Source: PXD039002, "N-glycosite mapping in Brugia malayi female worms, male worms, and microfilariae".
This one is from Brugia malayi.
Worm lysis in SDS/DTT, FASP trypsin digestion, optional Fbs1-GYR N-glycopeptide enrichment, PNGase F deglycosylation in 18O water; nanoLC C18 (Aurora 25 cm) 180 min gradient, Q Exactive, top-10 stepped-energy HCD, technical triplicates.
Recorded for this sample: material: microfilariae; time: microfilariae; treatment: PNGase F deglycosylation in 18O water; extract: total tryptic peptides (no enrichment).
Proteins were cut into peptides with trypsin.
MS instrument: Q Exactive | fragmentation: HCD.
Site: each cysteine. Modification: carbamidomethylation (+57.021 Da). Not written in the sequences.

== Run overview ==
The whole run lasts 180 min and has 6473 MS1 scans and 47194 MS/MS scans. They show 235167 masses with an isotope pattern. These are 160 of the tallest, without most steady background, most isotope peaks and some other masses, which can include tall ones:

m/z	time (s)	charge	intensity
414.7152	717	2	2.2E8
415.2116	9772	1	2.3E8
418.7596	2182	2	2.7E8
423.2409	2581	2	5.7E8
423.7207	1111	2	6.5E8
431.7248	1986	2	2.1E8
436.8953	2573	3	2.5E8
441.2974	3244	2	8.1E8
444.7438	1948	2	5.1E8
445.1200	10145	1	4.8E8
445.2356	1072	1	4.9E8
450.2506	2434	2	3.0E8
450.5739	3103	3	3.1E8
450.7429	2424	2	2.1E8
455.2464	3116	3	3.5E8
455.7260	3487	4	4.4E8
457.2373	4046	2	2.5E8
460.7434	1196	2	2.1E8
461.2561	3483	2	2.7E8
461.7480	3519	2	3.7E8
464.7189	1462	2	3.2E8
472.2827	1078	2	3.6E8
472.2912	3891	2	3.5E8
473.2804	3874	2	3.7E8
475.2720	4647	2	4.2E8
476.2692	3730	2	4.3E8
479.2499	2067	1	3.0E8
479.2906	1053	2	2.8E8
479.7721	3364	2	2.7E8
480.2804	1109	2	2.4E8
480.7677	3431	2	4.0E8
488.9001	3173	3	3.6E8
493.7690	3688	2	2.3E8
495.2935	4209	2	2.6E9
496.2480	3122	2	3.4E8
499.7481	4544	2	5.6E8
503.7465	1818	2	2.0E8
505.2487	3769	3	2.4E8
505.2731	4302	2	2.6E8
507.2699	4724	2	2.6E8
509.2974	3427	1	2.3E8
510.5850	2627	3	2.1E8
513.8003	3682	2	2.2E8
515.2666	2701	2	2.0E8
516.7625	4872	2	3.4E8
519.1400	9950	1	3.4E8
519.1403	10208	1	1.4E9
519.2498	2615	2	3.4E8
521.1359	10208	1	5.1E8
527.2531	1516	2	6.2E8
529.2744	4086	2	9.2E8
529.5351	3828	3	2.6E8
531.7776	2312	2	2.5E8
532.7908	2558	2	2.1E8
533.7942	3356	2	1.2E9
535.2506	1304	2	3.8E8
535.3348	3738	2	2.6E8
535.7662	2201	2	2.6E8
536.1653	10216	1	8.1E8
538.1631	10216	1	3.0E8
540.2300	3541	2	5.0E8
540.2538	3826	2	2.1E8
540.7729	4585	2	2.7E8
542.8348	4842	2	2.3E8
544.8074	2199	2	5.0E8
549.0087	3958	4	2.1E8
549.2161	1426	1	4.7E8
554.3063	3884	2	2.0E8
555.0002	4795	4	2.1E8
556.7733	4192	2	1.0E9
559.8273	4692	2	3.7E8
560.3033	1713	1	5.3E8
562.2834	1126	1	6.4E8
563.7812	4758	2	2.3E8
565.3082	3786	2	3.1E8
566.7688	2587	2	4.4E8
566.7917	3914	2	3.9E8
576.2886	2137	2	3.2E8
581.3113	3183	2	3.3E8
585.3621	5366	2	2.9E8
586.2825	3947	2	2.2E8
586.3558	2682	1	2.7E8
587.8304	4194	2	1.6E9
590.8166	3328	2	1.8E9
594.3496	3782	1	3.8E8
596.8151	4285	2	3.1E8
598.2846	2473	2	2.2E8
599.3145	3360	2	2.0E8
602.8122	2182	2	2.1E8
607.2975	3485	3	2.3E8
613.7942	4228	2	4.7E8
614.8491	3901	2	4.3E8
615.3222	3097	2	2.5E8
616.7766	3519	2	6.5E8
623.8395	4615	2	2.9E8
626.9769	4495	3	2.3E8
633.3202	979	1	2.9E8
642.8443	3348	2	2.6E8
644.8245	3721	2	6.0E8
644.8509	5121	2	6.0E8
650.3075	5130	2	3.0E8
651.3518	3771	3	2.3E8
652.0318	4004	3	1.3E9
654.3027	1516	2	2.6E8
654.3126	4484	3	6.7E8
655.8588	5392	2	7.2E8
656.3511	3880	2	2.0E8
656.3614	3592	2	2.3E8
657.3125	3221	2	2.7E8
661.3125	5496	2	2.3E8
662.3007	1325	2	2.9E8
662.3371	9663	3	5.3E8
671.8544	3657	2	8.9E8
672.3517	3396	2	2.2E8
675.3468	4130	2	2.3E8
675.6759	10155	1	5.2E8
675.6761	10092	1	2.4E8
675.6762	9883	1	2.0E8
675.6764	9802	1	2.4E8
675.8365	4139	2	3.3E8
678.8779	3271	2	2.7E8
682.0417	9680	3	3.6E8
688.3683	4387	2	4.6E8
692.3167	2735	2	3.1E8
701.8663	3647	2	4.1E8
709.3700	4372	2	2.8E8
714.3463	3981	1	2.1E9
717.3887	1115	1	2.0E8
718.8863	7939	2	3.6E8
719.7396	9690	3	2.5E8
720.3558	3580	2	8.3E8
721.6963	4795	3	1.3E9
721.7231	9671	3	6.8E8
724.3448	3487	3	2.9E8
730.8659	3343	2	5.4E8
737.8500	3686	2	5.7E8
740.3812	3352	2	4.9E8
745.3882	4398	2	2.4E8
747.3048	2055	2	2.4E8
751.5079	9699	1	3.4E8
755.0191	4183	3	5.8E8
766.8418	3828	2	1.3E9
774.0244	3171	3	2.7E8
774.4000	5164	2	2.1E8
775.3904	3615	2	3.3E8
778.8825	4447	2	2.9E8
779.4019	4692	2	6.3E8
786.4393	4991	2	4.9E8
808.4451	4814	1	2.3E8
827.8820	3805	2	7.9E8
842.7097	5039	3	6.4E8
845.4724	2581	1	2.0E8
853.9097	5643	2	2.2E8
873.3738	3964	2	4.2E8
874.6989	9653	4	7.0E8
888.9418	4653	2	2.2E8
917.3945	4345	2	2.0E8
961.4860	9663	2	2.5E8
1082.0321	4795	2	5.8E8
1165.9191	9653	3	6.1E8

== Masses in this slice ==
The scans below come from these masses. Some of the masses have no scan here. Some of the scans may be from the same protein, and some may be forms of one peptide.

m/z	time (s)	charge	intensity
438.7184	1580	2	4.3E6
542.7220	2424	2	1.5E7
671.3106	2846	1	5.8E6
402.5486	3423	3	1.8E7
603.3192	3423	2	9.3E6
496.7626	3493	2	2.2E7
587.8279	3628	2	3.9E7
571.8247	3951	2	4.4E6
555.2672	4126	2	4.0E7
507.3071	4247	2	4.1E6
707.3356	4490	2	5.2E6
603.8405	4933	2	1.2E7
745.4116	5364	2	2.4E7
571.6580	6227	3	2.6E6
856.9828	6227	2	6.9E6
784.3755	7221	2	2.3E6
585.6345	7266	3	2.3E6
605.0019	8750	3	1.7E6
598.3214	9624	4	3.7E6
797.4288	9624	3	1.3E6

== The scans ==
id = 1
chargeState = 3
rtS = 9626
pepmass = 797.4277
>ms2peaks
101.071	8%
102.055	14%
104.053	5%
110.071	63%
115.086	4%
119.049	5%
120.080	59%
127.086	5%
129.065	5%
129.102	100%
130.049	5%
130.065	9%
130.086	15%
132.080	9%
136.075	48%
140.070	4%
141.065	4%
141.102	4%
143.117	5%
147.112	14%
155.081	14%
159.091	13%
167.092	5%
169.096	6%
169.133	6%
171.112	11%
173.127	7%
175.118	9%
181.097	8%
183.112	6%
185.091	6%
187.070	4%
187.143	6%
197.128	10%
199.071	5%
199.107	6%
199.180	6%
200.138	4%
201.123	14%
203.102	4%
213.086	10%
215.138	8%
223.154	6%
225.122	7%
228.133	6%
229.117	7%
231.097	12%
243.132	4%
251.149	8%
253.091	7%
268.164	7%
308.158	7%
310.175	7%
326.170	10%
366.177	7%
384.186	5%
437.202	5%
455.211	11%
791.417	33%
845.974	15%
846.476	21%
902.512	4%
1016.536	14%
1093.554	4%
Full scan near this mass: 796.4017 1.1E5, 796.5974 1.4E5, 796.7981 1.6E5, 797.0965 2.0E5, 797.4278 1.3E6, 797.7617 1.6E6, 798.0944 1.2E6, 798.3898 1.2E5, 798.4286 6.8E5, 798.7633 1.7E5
Ranked matches: {"ETKPTANLESILDHLAFSLYK": "90%"}
Protein: procollagen-proline 4-dioxygenase (bma-dpy-18.1, Q68VC1)
Ions assigned: 147.11 y(1) | 310.18 y(2) | 1093.55 y(9) | 1016.54 y(18)^2+ | 231.10 b(2) | 129.10 y(1)-H2O | 130.09 y(1)-NH3 | 213.09 b(2)-H2O | 102.06 a(1) | 203.10 a(2) | 791.42 parent-H2O^3+ | 366.18 internal LDH | 384.19 internal PTAN | 110.07 H immonium | 120.08 F immonium | 136.08 Y immonium

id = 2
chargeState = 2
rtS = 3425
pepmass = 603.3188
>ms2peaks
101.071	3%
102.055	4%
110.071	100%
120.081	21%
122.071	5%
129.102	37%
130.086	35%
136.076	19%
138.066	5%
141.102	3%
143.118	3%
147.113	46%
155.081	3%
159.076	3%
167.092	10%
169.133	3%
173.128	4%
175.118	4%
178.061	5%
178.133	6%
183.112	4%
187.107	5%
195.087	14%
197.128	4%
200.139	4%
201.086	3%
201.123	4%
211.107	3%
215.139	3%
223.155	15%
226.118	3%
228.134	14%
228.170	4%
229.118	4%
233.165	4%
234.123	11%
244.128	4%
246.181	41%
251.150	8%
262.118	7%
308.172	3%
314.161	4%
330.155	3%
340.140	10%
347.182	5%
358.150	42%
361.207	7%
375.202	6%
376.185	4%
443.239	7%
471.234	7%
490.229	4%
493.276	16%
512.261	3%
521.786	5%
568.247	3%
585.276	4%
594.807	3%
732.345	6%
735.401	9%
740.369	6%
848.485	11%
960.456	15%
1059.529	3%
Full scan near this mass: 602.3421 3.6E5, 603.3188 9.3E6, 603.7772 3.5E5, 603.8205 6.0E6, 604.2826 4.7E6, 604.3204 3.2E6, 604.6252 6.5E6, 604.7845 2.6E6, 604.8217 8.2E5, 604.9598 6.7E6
Ranked matches: {"YGHINFIDVK": "99%"}
Protein: RRM domain-containing protein (Bma-rsp-3.3, A0A5S6PD69)
Ions assigned: 147.11 y(1) | 246.18 y(2) | 361.21 y(3) | 735.40 y(6) | 848.49 y(7) | 493.28 y(8)^2+ | 521.79 y(9)^2+ | 358.15 b(3) | 471.23 b(4) | 585.28 b(5) | 732.35 b(6) | 960.46 b(8) | 1059.53 b(9) | 129.10 y(1)-H2O | 130.09 y(1)-NH3 | 228.17 y(2)-H2O | 340.14 b(3)-H2O | 568.25 b(5)-NH3 | 330.16 a(3) | 443.24 a(4) | 594.81 parent-NH3^2+ | 167.09 internal GH-CO | 195.09 internal GH | 200.14 internal IN-CO | 201.12 internal ID-CO | 223.16 internal HI-CO | 228.13 internal IN | 229.12 internal ID | 234.12 internal NF-CO | 251.15 internal HI | 262.12 internal NF | 308.17 internal GHI | 375.20 internal INF | 376.19 internal FID | 490.23 internal NFID | 512.26 internal HINF | 110.07 H immonium | 120.08 F immonium | 136.08 Y immonium

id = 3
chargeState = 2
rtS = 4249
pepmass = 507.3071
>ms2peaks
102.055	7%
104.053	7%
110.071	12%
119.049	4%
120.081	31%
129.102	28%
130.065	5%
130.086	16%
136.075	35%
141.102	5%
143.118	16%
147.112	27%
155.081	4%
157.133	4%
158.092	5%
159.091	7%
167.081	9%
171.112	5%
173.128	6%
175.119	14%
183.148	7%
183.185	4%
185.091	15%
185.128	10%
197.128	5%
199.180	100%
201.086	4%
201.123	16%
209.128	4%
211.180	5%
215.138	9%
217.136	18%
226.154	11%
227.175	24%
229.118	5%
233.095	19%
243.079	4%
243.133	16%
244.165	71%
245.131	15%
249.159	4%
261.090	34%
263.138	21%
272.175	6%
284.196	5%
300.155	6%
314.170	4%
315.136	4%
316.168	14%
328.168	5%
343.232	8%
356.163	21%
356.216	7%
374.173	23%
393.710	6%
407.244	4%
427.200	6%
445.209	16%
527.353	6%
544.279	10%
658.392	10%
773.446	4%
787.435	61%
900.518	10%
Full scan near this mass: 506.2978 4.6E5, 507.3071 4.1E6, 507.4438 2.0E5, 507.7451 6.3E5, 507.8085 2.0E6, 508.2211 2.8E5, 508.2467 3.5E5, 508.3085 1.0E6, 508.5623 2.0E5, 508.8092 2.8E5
Ranked matches: {"IIEMLAVPK": "99%"}
Protein: procollagen-proline 4-dioxygenase (bma-dpy-18.1, Q68VC1)
Ions assigned: 147.11 y(1) | 244.17 y(2) | 343.23 y(3) | 527.35 y(5) | 658.39 y(6) | 787.44 y(7) | 900.52 y(8) | 227.18 b(2) | 356.22 b(3) | 129.10 y(1)-H2O | 130.09 y(1)-NH3 | 226.15 y(2)-H2O | 199.18 a(2) | 284.20 internal LAV | 316.17 internal MLA | 356.16 internal IEM-H2O | 374.17 internal IEM | 445.21 internal EMLA | 102.06 E immonium | 104.05 M immonium

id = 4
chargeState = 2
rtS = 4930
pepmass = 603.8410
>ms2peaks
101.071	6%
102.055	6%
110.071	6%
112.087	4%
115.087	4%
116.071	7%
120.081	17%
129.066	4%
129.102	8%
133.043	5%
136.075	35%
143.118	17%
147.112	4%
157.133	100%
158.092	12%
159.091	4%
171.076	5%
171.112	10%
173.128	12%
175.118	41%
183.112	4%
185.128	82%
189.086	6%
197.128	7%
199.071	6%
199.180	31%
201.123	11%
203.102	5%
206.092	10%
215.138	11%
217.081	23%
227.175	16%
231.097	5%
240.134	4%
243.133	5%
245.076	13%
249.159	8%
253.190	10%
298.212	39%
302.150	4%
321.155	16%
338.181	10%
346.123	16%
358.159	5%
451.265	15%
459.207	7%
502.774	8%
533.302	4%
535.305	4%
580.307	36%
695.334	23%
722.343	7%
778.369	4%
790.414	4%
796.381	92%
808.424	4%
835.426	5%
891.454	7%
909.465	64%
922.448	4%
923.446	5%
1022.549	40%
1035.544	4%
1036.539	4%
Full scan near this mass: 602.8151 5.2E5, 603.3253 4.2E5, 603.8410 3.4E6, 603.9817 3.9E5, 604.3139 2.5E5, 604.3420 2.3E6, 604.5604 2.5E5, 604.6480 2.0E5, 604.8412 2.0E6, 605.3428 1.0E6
Ranked matches: {"ALLLTDELYR": "99%"}
Protein: procollagen-proline 4-dioxygenase (bma-dpy-18.1, Q68VC1)
Ions assigned: 175.12 y(1) | 338.18 y(2) | 451.27 y(3) | 580.31 y(4) | 695.33 y(5) | 796.38 y(6) | 909.47 y(7) | 1022.55 y(8) | 185.13 b(2) | 298.21 b(3) | 158.09 y(1)-NH3 | 321.16 y(2)-NH3 | 778.37 y(6)-H2O | 891.45 y(7)-H2O | 502.77 y(8)-H2O^2+ | 157.13 a(2) | 189.09 internal TD-CO | 197.13 internal LT-H2O | 199.07 internal TD-H2O | 199.18 internal LL-CO | 215.14 internal LT | 217.08 internal TD | 227.18 internal LL | 243.13 internal EL | 245.08 internal DE | 346.12 internal TDE | 358.16 internal DEL | 459.21 internal LTDE | 102.06 E immonium | 112.09 R-NH3 immonium | 136.08 Y immonium

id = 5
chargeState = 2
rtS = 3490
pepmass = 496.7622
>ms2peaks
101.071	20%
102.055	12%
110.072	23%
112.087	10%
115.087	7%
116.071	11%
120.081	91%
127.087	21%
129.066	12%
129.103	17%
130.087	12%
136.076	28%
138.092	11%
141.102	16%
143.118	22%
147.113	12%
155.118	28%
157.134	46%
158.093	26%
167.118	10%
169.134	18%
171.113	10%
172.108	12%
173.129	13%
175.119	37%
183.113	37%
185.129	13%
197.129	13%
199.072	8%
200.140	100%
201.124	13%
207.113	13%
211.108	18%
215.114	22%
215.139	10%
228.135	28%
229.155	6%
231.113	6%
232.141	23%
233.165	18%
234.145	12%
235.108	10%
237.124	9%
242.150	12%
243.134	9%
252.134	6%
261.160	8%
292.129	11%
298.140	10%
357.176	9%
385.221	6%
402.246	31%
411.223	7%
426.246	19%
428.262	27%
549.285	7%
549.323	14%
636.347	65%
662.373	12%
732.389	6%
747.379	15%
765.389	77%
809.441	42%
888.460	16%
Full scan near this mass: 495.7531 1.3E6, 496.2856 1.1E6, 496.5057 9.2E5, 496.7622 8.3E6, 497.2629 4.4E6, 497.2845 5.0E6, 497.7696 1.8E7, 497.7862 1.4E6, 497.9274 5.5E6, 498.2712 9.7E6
Ranked matches: {"NLESFGIGR": "99%"}
Protein: Bm7191 (Bm7191, A0A0I9NBN2)
Ions assigned: 175.12 y(1) | 232.14 y(2) | 402.25 y(4) | 636.35 y(6) | 765.39 y(7) | 228.14 b(2) | 357.18 b(3) | 158.09 y(1)-NH3 | 215.11 y(2)-NH3 | 385.22 y(4)-NH3 | 747.38 y(7)-H2O | 211.11 b(2)-NH3 | 200.14 a(2) | 143.12 internal GI-CO | 171.11 internal GI | 207.11 internal SF-CO | 215.14 internal LE-CO | 235.11 internal SF | 243.13 internal LE | 292.13 internal SFG | 102.06 E immonium | 112.09 R-NH3 immonium | 120.08 F immonium

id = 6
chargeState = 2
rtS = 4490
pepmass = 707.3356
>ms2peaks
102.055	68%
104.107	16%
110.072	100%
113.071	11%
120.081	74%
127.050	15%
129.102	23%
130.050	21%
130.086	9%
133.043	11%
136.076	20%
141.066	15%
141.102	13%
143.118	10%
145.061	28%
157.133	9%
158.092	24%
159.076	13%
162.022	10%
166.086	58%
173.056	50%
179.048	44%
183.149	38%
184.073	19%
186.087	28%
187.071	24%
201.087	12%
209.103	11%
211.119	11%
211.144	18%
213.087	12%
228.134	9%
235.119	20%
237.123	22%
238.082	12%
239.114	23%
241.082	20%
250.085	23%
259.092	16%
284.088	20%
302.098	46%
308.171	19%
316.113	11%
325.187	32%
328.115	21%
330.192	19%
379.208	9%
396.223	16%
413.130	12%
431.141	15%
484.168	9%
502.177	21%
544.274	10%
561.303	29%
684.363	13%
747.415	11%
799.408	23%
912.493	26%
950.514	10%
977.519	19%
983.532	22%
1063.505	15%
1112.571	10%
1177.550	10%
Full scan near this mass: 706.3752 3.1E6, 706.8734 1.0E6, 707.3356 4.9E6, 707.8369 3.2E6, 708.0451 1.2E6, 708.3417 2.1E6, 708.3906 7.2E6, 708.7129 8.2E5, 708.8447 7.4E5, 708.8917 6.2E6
Ranked matches: {"DGEEAITHPINAF": "99%"}
Protein: procollagen-proline 4-dioxygenase (bma-dpy-18.1, Q68VC1)
Ions assigned: 166.09 y(1) | 237.12 y(2) | 561.30 y(5) | 799.41 y(7) | 912.49 y(8) | 983.53 y(9) | 1112.57 y(10) | 173.06 b(2) | 302.10 b(3) | 431.14 b(4) | 502.18 b(5) | 1063.51 b(10) | 1177.55 b(11) | 544.27 y(5)-NH3 | 284.09 b(3)-H2O | 413.13 b(4)-H2O | 484.17 b(5)-H2O | 145.06 a(2) | 158.09 internal NA-CO | 159.08 internal GE-CO | 183.15 internal PI-CO | 186.09 internal NA | 187.07 internal GE | 201.09 internal EA | 211.12 internal TH-CO | 211.14 internal PI | 228.13 internal IN | 235.12 internal HP | 239.11 internal TH | 241.08 internal EE-H2O | 259.09 internal EE | 316.11 internal GEE | 325.19 internal PIN | 396.22 internal PINA | 102.06 E immonium | 110.07 H immonium | 120.08 F immonium

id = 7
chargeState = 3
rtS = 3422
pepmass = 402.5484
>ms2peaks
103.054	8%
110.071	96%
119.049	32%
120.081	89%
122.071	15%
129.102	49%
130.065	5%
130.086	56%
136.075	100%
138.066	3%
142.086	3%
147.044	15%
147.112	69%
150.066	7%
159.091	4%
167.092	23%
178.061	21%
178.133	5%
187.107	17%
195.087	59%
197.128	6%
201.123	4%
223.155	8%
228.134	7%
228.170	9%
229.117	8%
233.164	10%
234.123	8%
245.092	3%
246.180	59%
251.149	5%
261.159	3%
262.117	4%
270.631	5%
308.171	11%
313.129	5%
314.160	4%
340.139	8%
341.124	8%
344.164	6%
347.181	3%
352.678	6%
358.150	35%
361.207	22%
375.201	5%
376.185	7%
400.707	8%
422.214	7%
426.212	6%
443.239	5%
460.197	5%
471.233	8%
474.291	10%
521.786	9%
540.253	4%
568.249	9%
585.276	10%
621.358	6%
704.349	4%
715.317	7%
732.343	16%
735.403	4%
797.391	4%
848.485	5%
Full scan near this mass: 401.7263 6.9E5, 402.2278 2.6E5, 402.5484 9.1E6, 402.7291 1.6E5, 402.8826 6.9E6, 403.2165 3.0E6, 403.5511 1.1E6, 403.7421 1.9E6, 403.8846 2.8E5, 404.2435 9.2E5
Same neutral mass as scan 2, at another charge and at about the same time. Recurring here: that scan's b(5), b(6), y(1), y(2), y(3), y(6), y(7) and y(9)^2+.
Ranked matches: {"YGHINFIDVK": "99%"}
Protein: RRM domain-containing protein (Bma-rsp-3.3, A0A5S6PD69)
Ions assigned: 147.11 y(1) | 246.18 y(2) | 361.21 y(3) | 474.29 y(4) | 621.36 y(5) | 735.40 y(6) | 848.49 y(7) | 521.79 y(9)^2+ | 358.15 b(3) | 471.23 b(4) | 585.28 b(5) | 732.34 b(6) | 129.10 y(1)-H2O | 130.09 y(1)-NH3 | 228.17 y(2)-H2O | 340.14 b(3)-H2O | 568.25 b(5)-NH3 | 715.32 b(6)-NH3 | 443.24 a(4) | 704.35 a(6) | 167.09 internal GH-CO | 195.09 internal GH | 201.12 internal ID-CO | 223.16 internal HI-CO | 228.13 internal IN | 229.12 internal ID | 233.16 internal FI-CO | 234.12 internal NF-CO | 251.15 internal HI | 261.16 internal FI | 262.12 internal NF | 308.17 internal GHI | 375.20 internal INF | 376.19 internal FID | 422.21 internal GHIN | 110.07 H immonium | 120.08 F immonium | 136.08 Y immonium

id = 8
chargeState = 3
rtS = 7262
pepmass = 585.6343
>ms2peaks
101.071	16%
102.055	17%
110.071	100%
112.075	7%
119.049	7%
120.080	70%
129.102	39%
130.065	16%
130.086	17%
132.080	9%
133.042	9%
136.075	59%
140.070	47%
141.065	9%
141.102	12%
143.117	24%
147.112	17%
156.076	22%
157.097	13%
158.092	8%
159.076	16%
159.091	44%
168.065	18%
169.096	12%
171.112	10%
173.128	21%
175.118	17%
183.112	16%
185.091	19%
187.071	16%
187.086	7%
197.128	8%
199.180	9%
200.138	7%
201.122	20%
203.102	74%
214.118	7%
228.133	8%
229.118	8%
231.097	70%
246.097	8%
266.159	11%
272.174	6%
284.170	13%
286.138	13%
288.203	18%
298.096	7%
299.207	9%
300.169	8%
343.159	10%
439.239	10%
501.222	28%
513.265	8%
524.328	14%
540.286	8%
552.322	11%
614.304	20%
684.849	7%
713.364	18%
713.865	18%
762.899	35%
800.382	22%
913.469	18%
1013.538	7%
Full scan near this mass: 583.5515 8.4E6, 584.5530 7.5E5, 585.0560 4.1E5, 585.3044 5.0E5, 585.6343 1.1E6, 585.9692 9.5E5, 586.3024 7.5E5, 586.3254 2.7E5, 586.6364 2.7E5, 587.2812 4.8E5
Ranked matches: {"TEVGGIDAVLWLGCHK": "99%"}
Protein: Bm7191 (Bm7191, A0A0I9NBN2)
Ions assigned: 147.11 y(1) | 284.17 y(2) | 501.22 y(4) | 614.30 y(5) | 800.38 y(6) | 913.47 y(7) | 684.85 y(12)^2+ | 713.36 y(13)^2+ | 762.90 y(14)^2+ | 231.10 b(2) | 129.10 y(1)-H2O | 130.09 y(1)-NH3 | 266.16 y(2)-H2O | 203.10 a(2) | 214.12 internal VGG | 228.13 internal GGI | 286.14 internal EVG | 343.16 internal EVGG | 102.06 E immonium | 110.07 H immonium | 133.04 C(cam) immonium | 159.09 W immonium | 713.87 y(13)^2+ 13C

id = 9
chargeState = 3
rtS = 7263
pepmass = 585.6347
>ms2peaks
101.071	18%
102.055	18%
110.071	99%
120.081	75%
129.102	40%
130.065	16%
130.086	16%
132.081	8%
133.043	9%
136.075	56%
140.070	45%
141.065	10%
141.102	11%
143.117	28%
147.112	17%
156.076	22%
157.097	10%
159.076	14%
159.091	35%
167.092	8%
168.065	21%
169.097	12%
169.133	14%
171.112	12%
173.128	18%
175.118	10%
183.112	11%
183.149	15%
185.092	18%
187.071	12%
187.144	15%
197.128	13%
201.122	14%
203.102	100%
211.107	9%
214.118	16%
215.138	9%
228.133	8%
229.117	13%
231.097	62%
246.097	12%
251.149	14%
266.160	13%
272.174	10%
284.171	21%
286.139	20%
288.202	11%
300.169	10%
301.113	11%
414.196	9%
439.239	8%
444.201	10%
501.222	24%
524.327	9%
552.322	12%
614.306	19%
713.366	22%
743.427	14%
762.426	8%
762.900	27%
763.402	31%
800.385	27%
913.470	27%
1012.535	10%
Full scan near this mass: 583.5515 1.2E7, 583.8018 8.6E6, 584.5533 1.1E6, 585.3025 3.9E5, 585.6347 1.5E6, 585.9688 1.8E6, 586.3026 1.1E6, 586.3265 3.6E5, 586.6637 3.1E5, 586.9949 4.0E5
Same precursor as scan 8 and at about the same time. Shared peaks include that scan's y(1), y(2), y(4), y(5), y(6), y(7), y(13)^2+ and y(14)^2+.
Ranked matches: {"TEVGGIDAVLWLGCHK": "99%"}
Protein: Bm7191 (Bm7191, A0A0I9NBN2)
Ions assigned: 147.11 y(1) | 284.17 y(2) | 501.22 y(4) | 614.31 y(5) | 800.39 y(6) | 913.47 y(7) | 1012.54 y(8) | 713.37 y(13)^2+ | 762.90 y(14)^2+ | 231.10 b(2) | 129.10 y(1)-H2O | 130.09 y(1)-NH3 | 266.16 y(2)-H2O | 203.10 a(2) | 214.12 internal VGG | 228.13 internal GGI | 286.14 internal EVG | 102.06 E immonium | 110.07 H immonium | 133.04 C(cam) immonium | 159.09 W immonium | 763.40 y(14)^2+ 13C

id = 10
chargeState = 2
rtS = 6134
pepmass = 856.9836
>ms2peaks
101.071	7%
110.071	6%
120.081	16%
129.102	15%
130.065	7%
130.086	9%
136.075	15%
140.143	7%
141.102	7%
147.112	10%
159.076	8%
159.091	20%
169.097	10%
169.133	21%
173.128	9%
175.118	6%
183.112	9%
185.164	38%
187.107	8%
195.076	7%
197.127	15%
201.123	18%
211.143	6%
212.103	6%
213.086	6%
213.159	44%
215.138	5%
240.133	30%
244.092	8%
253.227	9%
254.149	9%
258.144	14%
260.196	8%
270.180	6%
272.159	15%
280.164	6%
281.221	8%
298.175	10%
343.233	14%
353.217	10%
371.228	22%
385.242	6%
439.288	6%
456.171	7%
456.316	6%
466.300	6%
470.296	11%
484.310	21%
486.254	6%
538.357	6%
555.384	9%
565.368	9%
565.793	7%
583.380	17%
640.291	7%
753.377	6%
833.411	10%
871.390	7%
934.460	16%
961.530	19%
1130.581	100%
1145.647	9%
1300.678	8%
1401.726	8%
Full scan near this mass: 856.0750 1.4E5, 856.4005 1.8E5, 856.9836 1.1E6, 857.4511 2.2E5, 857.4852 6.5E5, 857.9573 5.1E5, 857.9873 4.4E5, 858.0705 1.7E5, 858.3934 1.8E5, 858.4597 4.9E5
Ranked matches: {"VLVTGLPVTGSWQDLK": "99%"}
Protein: RRM domain-containing protein (Bma-rsp-3.3, A0A5S6PD69)
Ions assigned: 147.11 y(1) | 260.20 y(2) | 833.41 y(7) | 934.46 y(8) | 1130.58 y(10) | 565.79 y(10)^2+ | 1300.68 y(12) | 1401.73 y(13) | 213.16 b(2) | 470.30 b(5) | 583.38 b(6) | 129.10 y(1)-H2O | 130.09 y(1)-NH3 | 486.25 y(4)-NH3 | 565.37 b(6)-H2O | 185.16 a(2) | 555.38 a(6) | 240.13 internal VTG-H2O | 254.15 internal TGL-H2O | 258.14 internal VTG | 272.16 internal TGL | 280.16 internal PVT-H2O | 298.18 internal PVT | 371.23 internal LVTG | 101.07 Q immonium | 159.09 W immonium

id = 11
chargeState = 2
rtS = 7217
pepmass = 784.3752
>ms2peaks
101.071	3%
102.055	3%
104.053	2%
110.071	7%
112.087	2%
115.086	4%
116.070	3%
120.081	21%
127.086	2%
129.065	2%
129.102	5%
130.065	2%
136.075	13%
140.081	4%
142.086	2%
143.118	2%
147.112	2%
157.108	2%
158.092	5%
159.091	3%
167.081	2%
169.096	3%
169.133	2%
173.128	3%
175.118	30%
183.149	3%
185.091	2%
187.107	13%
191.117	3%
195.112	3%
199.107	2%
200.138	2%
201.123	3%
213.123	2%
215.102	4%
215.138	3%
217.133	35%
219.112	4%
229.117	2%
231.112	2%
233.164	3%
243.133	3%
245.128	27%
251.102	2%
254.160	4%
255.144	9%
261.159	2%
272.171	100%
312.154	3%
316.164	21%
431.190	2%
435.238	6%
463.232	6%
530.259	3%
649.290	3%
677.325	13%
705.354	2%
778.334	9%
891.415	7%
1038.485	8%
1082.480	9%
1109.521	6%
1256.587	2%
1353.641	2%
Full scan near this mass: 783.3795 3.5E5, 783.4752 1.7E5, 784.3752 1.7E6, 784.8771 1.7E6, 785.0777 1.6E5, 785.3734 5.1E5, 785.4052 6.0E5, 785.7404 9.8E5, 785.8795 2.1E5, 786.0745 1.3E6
Ranked matches: {"DVPFAFIEFDDPR": "99%"}
Protein: Bm7293, isoform a (bma-rsp-3.1, A0A0J9Y154)
Ions assigned: 175.12 y(1) | 272.17 y(2) | 649.29 y(5) | 778.33 y(6) | 891.42 y(7) | 1038.49 y(8) | 1109.52 y(9) | 1256.59 y(10) | 1353.64 y(11) | 215.10 b(2) | 312.15 b(3) | 530.26 b(5) | 677.33 b(6) | 157.11 y(1)-H2O | 158.09 y(1)-NH3 | 254.16 y(2)-H2O | 255.14 y(2)-NH3 | 187.11 a(2) | 191.12 internal FA-CO | 215.14 internal IE-CO | 217.13 internal PF-CO | 219.11 internal FA | 233.16 internal FI-CO | 243.13 internal IE | 245.13 internal PF | 261.16 internal FI | 316.16 internal PFA | 463.23 internal PFAF | 705.35 internal PFAFIE | 102.06 E immonium | 112.09 R-NH3 immonium | 120.08 F immonium

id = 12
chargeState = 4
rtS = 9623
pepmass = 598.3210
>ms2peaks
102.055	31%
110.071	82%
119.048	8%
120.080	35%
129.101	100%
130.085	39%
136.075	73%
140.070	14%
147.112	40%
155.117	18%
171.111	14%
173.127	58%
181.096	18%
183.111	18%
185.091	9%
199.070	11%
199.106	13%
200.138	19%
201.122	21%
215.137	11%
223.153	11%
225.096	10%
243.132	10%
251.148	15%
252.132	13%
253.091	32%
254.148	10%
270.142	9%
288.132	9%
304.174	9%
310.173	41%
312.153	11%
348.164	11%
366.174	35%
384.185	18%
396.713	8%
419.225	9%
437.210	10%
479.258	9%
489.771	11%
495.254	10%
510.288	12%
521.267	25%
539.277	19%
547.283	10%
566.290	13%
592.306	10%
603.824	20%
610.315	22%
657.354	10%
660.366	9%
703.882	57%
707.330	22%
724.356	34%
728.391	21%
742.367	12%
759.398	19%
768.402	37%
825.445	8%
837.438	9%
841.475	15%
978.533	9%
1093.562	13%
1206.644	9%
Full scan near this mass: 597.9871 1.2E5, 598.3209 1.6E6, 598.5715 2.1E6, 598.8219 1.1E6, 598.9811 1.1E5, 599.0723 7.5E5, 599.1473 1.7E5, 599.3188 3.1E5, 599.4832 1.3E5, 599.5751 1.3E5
Same neutral mass as scan 1, in a different charge state and at about the same time. Shared peaks include that scan's y(1), y(2) and y(9).
Ranked matches: {"ETKPTANLESILDHLAFSLYK": "99%"}
Protein: procollagen-proline 4-dioxygenase (bma-dpy-18.1, Q68VC1)
Ions assigned: 147.11 y(1) | 310.17 y(2) | 510.29 y(4) | 657.35 y(5) | 728.39 y(6) | 841.48 y(7) | 978.53 y(8) | 489.77 y(8)^2+ | 1093.56 y(9) | 547.28 y(9)^2+ | 1206.64 y(10) | 603.82 y(10)^2+ | 660.37 y(11)^2+ | 703.88 y(12)^2+ | 768.40 y(13)^2+ | 742.37 b(7) | 129.10 y(1)-H2O | 130.09 y(1)-NH3 | 759.40 y(13)-H2O^2+ | 539.28 b(5)-H2O | 270.14 b(5)-H2O^2+ | 610.32 b(6)-H2O | 724.36 b(7)-H2O | 837.44 b(8)-H2O | 419.23 b(8)-H2O^2+ | 102.06 a(1) | 171.11 internal PT-CO | 173.13 internal SI-CO | 181.10 internal PT-H2O | 183.11 internal SI-H2O | 199.11 internal PT | 201.12 internal SI | 215.14 internal LE-CO | 223.15 internal HL-CO | 225.10 internal DH-CO | 243.13 internal LE | 251.15 internal HL | 253.09 internal DH | 366.17 internal LDH | 384.19 internal PTAN | 437.21 internal DHLA | 479.26 internal ILDH | 110.07 H immonium | 120.08 F immonium | 136.08 Y immonium

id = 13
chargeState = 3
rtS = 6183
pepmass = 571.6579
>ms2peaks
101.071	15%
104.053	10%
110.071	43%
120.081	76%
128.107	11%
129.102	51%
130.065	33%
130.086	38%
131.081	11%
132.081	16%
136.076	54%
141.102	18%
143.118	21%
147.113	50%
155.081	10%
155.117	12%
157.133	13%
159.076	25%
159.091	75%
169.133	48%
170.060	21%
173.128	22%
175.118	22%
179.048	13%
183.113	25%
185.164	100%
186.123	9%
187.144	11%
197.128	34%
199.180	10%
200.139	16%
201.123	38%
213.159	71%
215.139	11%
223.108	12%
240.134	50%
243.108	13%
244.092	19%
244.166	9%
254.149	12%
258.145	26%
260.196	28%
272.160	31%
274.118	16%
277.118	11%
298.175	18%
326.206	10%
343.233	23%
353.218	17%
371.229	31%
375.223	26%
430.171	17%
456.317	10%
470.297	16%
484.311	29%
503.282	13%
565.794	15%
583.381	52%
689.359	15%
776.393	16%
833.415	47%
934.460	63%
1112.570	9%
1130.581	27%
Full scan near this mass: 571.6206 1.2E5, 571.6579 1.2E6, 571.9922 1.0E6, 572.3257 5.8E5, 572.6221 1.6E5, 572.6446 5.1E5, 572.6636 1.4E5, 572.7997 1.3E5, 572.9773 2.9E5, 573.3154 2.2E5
The same neutral mass as scan 10, in a different charge state. Shared peaks include that scan's b(5), b(6), y(1), y(2), y(7), y(8), y(10) and y(10)^2+.
Ranked matches: {"VLVTGLPVTGSWQDLK": "99%"}
Protein: RRM domain-containing protein (Bma-rsp-3.3, A0A5S6PD69)
Ions assigned: 147.11 y(1) | 260.20 y(2) | 375.22 y(3) | 503.28 y(4) | 689.36 y(5) | 776.39 y(6) | 833.42 y(7) | 934.46 y(8) | 1130.58 y(10) | 565.79 y(10)^2+ | 213.16 b(2) | 470.30 b(5) | 583.38 b(6) | 129.10 y(1)-H2O | 130.09 y(1)-NH3 | 1112.57 y(10)-H2O | 185.16 a(2) | 240.13 internal VTG-H2O | 254.15 internal TGL-H2O | 258.15 internal VTG | 272.16 internal TGL | 298.18 internal PVT | 371.23 internal LVTG | 430.17 internal WQD | 101.07 Q immonium | 159.09 W immonium

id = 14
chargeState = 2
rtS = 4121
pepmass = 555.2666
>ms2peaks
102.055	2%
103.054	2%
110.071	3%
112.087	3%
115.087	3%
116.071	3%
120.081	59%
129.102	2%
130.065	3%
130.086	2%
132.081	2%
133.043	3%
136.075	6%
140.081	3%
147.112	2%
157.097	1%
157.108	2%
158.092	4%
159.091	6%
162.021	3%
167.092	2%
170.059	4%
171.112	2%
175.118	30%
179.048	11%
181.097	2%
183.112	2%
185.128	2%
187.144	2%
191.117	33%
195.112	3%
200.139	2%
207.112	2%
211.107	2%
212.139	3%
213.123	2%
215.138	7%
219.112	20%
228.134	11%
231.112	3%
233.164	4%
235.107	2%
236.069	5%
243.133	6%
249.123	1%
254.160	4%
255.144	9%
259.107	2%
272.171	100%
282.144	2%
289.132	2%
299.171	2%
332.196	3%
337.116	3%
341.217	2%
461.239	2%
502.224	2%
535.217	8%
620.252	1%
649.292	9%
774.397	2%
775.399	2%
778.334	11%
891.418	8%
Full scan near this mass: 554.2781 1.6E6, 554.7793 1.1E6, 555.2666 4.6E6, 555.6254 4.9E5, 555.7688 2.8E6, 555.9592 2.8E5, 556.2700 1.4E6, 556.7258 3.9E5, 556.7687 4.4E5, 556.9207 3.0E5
Against scan 11, this peptide measures about 458.22 Da lighter. Recurring here: scan 11's y(1), y(2), y(5), y(6) and y(7). Shifted by that mass: that scan's b(6) to 219.11 (b(2) here).
Ranked matches: {"AFIEFDDPR": "99%"}
Protein: RRM domain-containing protein (Bma-rsp-3.3, A0A5S6PD69)
Ions assigned: 175.12 y(1) | 272.17 y(2) | 502.22 y(4) | 649.29 y(5) | 778.33 y(6) | 891.42 y(7) | 219.11 b(2) | 332.20 b(3) | 461.24 b(4) | 157.11 y(1)-H2O | 158.09 y(1)-NH3 | 254.16 y(2)-H2O | 255.14 y(2)-NH3 | 191.12 a(2) | 215.14 internal IE-CO | 243.13 internal IE | 102.06 E immonium | 112.09 R-NH3 immonium | 120.08 F immonium

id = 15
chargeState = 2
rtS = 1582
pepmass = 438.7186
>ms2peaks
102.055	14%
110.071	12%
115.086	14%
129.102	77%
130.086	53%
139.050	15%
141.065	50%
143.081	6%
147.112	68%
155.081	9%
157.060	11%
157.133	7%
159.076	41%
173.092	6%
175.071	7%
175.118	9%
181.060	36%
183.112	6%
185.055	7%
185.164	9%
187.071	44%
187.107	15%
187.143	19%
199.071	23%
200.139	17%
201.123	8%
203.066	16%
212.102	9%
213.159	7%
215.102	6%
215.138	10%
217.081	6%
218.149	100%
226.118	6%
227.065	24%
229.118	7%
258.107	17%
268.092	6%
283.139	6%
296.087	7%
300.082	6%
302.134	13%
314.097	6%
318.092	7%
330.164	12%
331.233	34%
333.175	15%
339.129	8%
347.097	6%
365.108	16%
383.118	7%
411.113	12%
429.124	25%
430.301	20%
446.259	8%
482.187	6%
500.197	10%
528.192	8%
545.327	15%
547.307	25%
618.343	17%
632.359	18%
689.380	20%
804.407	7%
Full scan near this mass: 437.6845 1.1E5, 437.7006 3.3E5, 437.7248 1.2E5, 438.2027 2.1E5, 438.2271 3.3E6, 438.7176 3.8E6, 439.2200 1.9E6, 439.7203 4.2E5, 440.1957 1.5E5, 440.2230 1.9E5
Ranked matches: {"EDSDVIAK": "99%"}
Protein: Bm4907 (Bm4907, A0A0K0JGP2)
Ions assigned: 147.11 y(1) | 218.15 y(2) | 331.23 y(3) | 430.30 y(4) | 545.33 y(5) | 632.36 y(6) | 129.10 y(1)-H2O | 130.09 y(1)-NH3 | 200.14 y(2)-H2O | 201.12 y(2)-NH3 | 227.07 b(2)-H2O | 314.10 b(3)-H2O | 429.12 b(4)-H2O | 528.19 b(5)-H2O | 102.06 a(1) | 217.08 a(2) | 300.08 internal DSD-H2O | 302.13 internal SDV | 318.09 internal DSD

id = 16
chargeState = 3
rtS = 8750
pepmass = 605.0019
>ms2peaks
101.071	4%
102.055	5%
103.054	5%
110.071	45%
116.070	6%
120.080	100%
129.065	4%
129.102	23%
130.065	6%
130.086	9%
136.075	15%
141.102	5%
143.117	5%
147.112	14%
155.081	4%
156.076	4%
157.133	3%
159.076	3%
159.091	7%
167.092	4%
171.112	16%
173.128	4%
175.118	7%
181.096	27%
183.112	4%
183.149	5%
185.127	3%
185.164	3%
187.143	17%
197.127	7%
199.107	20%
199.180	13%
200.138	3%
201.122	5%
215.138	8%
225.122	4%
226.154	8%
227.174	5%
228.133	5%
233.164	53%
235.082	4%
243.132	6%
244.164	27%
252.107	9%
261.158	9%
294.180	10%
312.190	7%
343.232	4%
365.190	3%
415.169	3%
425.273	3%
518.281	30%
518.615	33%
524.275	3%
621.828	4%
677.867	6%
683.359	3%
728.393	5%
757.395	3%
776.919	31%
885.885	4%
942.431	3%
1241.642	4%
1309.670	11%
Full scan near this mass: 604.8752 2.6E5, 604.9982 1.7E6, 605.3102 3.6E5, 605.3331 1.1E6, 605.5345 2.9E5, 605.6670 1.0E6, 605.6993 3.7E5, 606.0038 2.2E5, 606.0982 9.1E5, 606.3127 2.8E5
Ranked matches: {"FIPTIIEEINHYVPK": "99%"}
Protein: N-acylethanolamine-hydrolyzing acid amidase (A0A8L7TFG3)
Ions assigned: 147.11 y(1) | 244.16 y(2) | 343.23 y(3) | 757.40 y(6) | 1241.64 y(10) | 677.87 y(11)^2+ | 728.39 y(12)^2+ | 776.92 y(13)^2+ | 518.28 y(13)^3+ | 261.16 b(2) | 129.10 y(1)-H2O | 130.09 y(1)-NH3 | 226.15 y(2)-H2O | 233.16 a(2) | 171.11 internal PT-CO | 181.10 internal PT-H2O | 187.14 internal TI-CO | 197.13 internal VP | 199.11 internal PT | 199.18 internal II-CO | 200.14 internal IN-CO | 215.14 internal TI | 225.12 internal IE-H2O | 227.17 internal II | 228.13 internal IN | 243.13 internal IE | 252.11 internal NH | 294.18 internal IPT-H2O | 312.19 internal IPT | 365.19 internal INH | 415.17 internal NHY | 425.27 internal IPTI | 683.36 internal PTIIEE | 102.06 E immonium | 110.07 H immonium | 120.08 F immonium | 136.08 Y immonium | 518.62 y(13)^3+ 13C

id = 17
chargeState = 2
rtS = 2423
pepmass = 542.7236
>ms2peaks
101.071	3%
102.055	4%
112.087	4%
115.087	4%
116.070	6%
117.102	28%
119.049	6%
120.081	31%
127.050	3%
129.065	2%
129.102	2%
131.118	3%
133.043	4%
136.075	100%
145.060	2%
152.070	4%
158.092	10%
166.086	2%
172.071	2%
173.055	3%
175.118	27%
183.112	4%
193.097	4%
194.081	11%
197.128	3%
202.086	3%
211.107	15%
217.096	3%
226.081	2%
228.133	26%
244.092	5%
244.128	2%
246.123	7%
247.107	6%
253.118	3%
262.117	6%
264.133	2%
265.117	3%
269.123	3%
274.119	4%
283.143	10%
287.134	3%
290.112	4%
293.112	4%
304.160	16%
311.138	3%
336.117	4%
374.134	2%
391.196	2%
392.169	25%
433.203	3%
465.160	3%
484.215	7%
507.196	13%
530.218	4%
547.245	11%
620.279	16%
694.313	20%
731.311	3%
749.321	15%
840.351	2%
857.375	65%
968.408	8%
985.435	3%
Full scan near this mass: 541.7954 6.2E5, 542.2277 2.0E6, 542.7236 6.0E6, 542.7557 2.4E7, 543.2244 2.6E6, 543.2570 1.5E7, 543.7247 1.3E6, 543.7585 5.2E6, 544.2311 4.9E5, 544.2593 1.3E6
Ranked matches: {"DGYELDGCR": "99%"}
Protein: RRM domain-containing protein (Bma-rsp-3.3, A0A5S6PD69)
Ions assigned: 175.12 y(1) | 392.17 y(3) | 507.20 y(4) | 620.28 y(5) | 749.32 y(6) | 173.06 b(2) | 336.12 b(3) | 465.16 b(4) | 158.09 y(1)-NH3 | 731.31 y(6)-H2O | 145.06 a(2) | 102.06 E immonium | 112.09 R-NH3 immonium | 133.04 C(cam) immonium | 136.08 Y immonium
Likely interfering peptide: VQYFNEER, 2+, precursor 542.76. Ions: 228.13 b(2) | 304.16 y(2) | 391.20 b(3) | 433.20 y(3) | 547.25 y(4) | 694.31 y(5) | 857.38 y(6) | 985.44 y(7)

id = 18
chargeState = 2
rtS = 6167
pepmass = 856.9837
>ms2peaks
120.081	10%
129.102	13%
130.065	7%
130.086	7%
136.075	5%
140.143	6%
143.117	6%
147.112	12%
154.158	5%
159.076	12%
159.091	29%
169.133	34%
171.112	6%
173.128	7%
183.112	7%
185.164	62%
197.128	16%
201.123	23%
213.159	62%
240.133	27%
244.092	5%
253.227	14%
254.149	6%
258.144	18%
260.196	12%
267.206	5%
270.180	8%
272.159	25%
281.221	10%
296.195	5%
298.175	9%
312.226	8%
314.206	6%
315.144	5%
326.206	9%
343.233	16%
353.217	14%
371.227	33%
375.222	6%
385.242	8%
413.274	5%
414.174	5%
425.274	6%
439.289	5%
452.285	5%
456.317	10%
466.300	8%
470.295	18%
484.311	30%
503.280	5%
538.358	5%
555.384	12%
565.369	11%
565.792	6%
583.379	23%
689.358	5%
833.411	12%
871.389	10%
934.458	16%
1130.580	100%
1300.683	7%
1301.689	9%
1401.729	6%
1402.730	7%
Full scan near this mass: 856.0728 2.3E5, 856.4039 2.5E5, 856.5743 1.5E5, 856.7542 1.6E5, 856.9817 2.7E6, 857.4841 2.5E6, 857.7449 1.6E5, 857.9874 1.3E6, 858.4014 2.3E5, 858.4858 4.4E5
Same precursor as scan 10. The peaks in common include scan 10's y(1), y(2), y(7), y(8), y(10), y(10)^2+, y(12) and y(13).
Ranked matches: {"VLVTGLPVTGSWQDLK": "99%"}
Protein: RRM domain-containing protein (Bma-rsp-3.3, A0A5S6PD69)
Ions assigned: 147.11 y(1) | 260.20 y(2) | 375.22 y(3) | 503.28 y(4) | 689.36 y(5) | 833.41 y(7) | 934.46 y(8) | 1130.58 y(10) | 565.79 y(10)^2+ | 1300.68 y(12) | 1401.73 y(13) | 213.16 b(2) | 312.23 b(3) | 413.27 b(4) | 470.30 b(5) | 583.38 b(6) | 129.10 y(1)-H2O | 130.09 y(1)-NH3 | 452.29 b(5)-H2O | 565.37 b(6)-H2O | 185.16 a(2) | 555.38 a(6) | 143.12 internal GL-CO | 159.08 internal TG | 169.13 internal PV-CO | 171.11 internal GL | 173.13 internal VT-CO | 183.11 internal VT-H2O | 197.13 internal PV | 201.12 internal VT | 240.13 internal VTG-H2O | 244.09 internal QD | 254.15 internal TGL-H2O | 258.14 internal VTG | 272.16 internal TGL | 296.20 internal LVT-H2O | 298.18 internal PVT | 314.21 internal LVT | 315.14 internal WQ | 371.23 internal LVTG | 159.09 W immonium | 1301.69 y(12) 13C | 1402.73 y(13) 13C

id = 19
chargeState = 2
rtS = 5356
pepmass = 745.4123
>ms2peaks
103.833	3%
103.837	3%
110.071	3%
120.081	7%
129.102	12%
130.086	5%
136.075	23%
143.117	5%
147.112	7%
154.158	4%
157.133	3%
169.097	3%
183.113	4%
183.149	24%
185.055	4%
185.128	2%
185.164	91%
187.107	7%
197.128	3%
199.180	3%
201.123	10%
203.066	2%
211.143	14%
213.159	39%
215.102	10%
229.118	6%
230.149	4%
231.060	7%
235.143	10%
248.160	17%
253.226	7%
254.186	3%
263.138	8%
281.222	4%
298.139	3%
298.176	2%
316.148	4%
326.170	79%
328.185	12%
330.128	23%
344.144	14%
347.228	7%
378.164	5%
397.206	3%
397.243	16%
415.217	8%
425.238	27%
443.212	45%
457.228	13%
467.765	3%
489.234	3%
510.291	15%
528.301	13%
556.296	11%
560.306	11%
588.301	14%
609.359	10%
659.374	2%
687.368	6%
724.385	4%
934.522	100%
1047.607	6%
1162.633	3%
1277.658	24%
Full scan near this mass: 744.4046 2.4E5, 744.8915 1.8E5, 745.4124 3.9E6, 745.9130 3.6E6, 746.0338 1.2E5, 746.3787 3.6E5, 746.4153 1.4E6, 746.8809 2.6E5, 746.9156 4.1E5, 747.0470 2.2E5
Ranked matches: {"IVDDIPLDVYVTK": "99%"}
Protein: Bm7191 (Bm7191, A0A0I9NBN2)
Ions assigned: 147.11 y(1) | 248.16 y(2) | 347.23 y(3) | 510.29 y(4) | 609.36 y(5) | 724.39 y(6) | 934.52 y(8) | 467.77 y(8)^2+ | 1047.61 y(9) | 1162.63 y(10) | 1277.66 y(11) | 213.16 b(2) | 328.19 b(3) | 443.21 b(4) | 556.30 b(5) | 129.10 y(1)-H2O | 130.09 y(1)-NH3 | 230.15 y(2)-H2O | 185.16 a(2) | 415.22 a(4) | 528.30 a(5) | 183.11 internal VT-H2O | 183.15 internal IP-CO | 187.11 internal VD-CO | 201.12 internal VT | 203.07 internal DD-CO | 211.14 internal IP | 215.10 internal VD | 229.12 internal DI | 231.06 internal DD | 235.14 internal VY-CO | 263.14 internal VY | 326.17 internal DIP | 330.13 internal VDD | 344.14 internal DDI | 378.16 internal DVY | 425.24 internal PLDV | 588.30 internal PLDVY | 687.37 internal PLDVYV | 136.08 Y immonium

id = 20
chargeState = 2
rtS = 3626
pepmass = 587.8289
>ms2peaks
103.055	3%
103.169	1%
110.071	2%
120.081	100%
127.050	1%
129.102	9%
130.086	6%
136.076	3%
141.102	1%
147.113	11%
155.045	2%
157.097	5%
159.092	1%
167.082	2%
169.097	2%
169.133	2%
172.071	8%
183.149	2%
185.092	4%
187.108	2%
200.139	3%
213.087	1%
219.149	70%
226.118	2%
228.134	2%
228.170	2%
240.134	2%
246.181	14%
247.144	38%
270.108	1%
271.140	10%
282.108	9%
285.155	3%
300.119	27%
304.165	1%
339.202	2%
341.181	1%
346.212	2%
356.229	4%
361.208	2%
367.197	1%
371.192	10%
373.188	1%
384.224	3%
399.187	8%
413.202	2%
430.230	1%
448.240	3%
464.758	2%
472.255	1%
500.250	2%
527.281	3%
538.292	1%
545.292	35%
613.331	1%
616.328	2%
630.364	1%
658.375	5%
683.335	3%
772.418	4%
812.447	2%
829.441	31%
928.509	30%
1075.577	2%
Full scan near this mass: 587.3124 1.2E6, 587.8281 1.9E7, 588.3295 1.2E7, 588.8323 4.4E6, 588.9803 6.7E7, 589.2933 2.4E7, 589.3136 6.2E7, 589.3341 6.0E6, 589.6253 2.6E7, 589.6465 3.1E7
Ranked matches: {"VFVGNLPSDVK": "99%"}
Protein: Bm7293, isoform a (bma-rsp-3.1, A0A0J9Y154)
Ions assigned: 147.11 y(1) | 246.18 y(2) | 361.21 y(3) | 448.24 y(4) | 545.29 y(5) | 658.38 y(6) | 772.42 y(7) | 829.44 y(8) | 928.51 y(9) | 464.76 y(9)^2+ | 1075.58 y(10) | 538.29 y(10)^2+ | 247.14 b(2) | 346.21 b(3) | 630.36 b(6) | 129.10 y(1)-H2O | 130.09 y(1)-NH3 | 228.17 y(2)-H2O | 430.23 y(4)-H2O | 527.28 y(5)-H2O | 500.25 b(5)-NH3 | 613.33 b(6)-NH3 | 219.15 a(2) | 157.10 internal VG | 167.08 internal PS-H2O | 172.07 internal GN | 185.09 internal PS | 200.14 internal NL-CO | 228.13 internal NL | 271.14 internal VGN | 282.11 internal PSD-H2O | 285.16 internal GNL | 300.12 internal PSD | 304.17 internal FVG | 384.22 internal VGNL | 399.19 internal PSDV | 413.20 internal LPSD | 120.08 F immonium

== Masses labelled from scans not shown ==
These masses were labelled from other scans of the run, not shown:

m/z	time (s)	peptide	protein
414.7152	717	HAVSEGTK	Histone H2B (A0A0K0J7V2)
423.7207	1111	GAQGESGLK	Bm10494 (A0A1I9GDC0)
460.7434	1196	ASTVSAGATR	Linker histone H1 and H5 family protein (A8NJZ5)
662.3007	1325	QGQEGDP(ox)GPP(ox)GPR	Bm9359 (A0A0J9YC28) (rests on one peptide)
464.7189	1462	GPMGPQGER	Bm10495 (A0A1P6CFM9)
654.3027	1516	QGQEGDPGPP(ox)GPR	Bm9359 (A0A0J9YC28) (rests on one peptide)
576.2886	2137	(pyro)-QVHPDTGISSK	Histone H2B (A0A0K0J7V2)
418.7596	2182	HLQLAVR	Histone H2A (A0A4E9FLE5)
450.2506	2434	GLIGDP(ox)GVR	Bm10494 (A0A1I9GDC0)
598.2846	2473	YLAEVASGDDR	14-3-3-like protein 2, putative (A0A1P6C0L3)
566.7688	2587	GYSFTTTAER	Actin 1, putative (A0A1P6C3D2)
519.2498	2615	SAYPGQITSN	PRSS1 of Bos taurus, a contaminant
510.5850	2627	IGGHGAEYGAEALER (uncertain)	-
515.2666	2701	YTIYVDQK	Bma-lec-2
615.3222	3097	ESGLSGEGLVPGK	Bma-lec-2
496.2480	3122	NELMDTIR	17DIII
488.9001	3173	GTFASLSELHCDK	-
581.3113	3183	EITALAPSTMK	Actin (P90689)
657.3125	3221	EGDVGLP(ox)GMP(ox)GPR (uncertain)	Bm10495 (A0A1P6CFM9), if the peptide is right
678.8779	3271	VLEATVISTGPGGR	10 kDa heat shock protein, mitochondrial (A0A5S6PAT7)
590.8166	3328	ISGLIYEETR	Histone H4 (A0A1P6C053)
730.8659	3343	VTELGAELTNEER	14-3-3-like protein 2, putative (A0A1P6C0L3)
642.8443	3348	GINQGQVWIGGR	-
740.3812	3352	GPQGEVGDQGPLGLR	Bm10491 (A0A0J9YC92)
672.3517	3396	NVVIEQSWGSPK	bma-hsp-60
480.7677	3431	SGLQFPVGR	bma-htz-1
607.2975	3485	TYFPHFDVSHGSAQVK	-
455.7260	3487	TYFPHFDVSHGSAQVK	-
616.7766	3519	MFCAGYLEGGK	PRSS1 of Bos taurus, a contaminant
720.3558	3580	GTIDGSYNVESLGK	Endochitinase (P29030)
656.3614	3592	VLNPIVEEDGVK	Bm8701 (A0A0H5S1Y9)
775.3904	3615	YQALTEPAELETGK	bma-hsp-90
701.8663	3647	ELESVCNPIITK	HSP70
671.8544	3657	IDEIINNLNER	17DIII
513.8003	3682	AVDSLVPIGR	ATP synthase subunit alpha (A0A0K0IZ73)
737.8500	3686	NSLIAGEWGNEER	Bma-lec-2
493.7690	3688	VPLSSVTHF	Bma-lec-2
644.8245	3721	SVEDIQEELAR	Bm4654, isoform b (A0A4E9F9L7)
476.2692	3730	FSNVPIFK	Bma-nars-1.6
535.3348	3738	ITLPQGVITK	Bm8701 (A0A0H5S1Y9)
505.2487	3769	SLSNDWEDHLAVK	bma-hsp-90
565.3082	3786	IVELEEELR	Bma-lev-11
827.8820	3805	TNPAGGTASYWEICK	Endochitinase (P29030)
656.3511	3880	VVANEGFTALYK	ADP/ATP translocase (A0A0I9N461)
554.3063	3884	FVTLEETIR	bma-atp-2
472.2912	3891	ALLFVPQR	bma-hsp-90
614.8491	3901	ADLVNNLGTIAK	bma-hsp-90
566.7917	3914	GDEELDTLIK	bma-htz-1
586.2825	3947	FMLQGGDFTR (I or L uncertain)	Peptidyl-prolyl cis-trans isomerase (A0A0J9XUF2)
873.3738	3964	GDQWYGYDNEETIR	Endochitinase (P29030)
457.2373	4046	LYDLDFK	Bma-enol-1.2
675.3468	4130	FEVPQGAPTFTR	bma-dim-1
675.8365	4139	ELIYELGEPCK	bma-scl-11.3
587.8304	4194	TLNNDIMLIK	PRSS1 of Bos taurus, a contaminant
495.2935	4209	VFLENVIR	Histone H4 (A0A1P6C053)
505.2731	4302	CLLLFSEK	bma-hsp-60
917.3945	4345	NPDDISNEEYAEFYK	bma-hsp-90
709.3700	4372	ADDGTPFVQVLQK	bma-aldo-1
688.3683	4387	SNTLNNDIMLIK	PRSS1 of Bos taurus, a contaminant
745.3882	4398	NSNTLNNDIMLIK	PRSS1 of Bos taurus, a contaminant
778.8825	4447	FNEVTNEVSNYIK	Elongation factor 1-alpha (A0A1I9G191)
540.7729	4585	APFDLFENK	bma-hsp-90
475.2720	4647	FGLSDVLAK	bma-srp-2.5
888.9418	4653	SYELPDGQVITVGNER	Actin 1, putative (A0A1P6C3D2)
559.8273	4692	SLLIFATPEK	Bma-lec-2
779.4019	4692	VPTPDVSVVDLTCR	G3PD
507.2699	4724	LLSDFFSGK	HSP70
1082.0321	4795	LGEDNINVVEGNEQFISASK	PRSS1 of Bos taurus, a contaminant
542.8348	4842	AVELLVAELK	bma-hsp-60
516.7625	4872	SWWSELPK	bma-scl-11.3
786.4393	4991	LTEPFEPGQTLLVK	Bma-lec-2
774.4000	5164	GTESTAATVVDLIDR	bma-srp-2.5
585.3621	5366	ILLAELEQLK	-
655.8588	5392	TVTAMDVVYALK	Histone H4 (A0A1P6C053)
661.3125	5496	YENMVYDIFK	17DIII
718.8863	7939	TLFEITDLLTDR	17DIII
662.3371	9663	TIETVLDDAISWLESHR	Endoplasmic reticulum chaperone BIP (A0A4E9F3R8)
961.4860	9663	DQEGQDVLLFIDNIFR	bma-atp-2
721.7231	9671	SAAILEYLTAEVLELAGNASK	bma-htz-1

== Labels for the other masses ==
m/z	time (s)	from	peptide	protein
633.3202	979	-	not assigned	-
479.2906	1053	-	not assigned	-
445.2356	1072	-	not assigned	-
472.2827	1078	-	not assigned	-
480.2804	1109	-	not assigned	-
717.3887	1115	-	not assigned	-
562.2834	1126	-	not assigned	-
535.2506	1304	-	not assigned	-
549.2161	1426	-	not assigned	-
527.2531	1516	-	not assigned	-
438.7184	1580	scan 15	EDSDVIAK	Bm4907 (A0A0K0JGP2)
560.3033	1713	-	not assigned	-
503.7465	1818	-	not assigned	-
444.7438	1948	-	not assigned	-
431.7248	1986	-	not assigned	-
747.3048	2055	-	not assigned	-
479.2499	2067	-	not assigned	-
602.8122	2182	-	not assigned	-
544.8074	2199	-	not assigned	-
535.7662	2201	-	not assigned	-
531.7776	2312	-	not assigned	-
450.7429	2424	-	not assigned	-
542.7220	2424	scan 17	DGYELDGCR	Bma-rsp-3.3
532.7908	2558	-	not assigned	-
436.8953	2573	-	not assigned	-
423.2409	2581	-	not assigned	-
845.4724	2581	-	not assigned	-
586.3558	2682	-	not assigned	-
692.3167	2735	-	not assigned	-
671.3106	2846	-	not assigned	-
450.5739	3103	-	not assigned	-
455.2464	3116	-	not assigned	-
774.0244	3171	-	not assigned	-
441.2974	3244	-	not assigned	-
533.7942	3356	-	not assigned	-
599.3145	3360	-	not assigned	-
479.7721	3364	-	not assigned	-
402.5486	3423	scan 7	YGHINFIDVK	Bma-rsp-3.3
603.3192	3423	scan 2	YGHINFIDVK	Bma-rsp-3.3
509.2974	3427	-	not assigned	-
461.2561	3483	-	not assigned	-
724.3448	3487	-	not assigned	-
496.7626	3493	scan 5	NLESFGIGR	Bm7191 (A0A0I9NBN2)
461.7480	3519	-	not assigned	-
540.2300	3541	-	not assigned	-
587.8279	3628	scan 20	VFVGNLPSDVK	bma-rsp-3.1
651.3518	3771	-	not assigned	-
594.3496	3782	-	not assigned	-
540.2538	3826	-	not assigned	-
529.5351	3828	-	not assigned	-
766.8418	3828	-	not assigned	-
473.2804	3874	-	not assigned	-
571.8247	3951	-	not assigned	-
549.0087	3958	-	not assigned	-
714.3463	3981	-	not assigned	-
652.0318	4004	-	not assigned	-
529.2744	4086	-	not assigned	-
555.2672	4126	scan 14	AFIEFDDPR	Bma-rsp-3.3
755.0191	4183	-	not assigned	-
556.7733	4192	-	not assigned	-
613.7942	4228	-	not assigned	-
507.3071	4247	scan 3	IIEMLAVPK	bma-dpy-18.1
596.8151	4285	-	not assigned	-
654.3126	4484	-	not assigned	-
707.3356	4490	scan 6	DGEEAITHPINAF	bma-dpy-18.1
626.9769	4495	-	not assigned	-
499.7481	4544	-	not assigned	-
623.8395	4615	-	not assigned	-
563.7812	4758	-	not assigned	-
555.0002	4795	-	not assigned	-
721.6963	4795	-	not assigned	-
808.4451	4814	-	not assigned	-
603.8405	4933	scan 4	ALLLTDELYR	bma-dpy-18.1
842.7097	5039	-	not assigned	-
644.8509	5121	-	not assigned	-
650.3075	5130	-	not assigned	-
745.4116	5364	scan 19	IVDDIPLDVYVTK	Bm7191 (A0A0I9NBN2)
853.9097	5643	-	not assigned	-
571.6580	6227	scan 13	VLVTGLPVTGSWQDLK	Bma-rsp-3.3
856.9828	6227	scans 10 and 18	VLVTGLPVTGSWQDLK	Bma-rsp-3.3
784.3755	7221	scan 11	DVPFAFIEFDDPR	bma-rsp-3.1
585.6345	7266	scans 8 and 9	TEVGGIDAVLWLGCHK	Bm7191 (A0A0I9NBN2)
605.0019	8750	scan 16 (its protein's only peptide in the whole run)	FIPTIIEEINHYVPK	N-acylethanolamine-hydrolyzing acid amidase (A0A8L7TFG3) (rests on one peptide)
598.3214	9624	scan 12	ETKPTANLESILDHLAFSLYK	bma-dpy-18.1
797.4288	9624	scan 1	ETKPTANLESILDHLAFSLYK	bma-dpy-18.1
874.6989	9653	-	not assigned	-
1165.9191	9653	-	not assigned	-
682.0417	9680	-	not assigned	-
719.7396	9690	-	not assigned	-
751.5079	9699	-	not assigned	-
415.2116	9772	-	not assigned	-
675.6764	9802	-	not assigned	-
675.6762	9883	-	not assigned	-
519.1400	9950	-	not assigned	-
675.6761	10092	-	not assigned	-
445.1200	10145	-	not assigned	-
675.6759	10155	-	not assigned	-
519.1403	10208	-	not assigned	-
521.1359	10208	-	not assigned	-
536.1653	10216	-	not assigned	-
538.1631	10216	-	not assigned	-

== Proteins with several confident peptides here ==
- Scans 1, 3, 4, 6 and 12: 4 peptides of procollagen-proline 4-dioxygenase (bma-dpy-18.1, Q68VC1). These scans cover residues 71-83, 200-220, 227-236 and 344-352 of its 551 residues.
- Scans 2, 7, 10, 13, 14, 17 and 18: 4 peptides of RRM domain-containing protein (Bma-rsp-3.3, A0A5S6PD69). These scans cover residues 30-39, 47-55, 65-73 and 118-133 of its 237 residues.
- Scans 5, 8, 9 and 19: 3 peptides of Bm7191 (Bm7191, A0A0I9NBN2). These scans cover residues 147-162, 375-387 and 479-487 of its 641 residues.
- Scans 11 and 20: 2 peptides of Bm7293, isoform a (bma-rsp-3.1, A0A0J9Y154). These scans cover residues 22-32 and 56-68 of its 277 residues.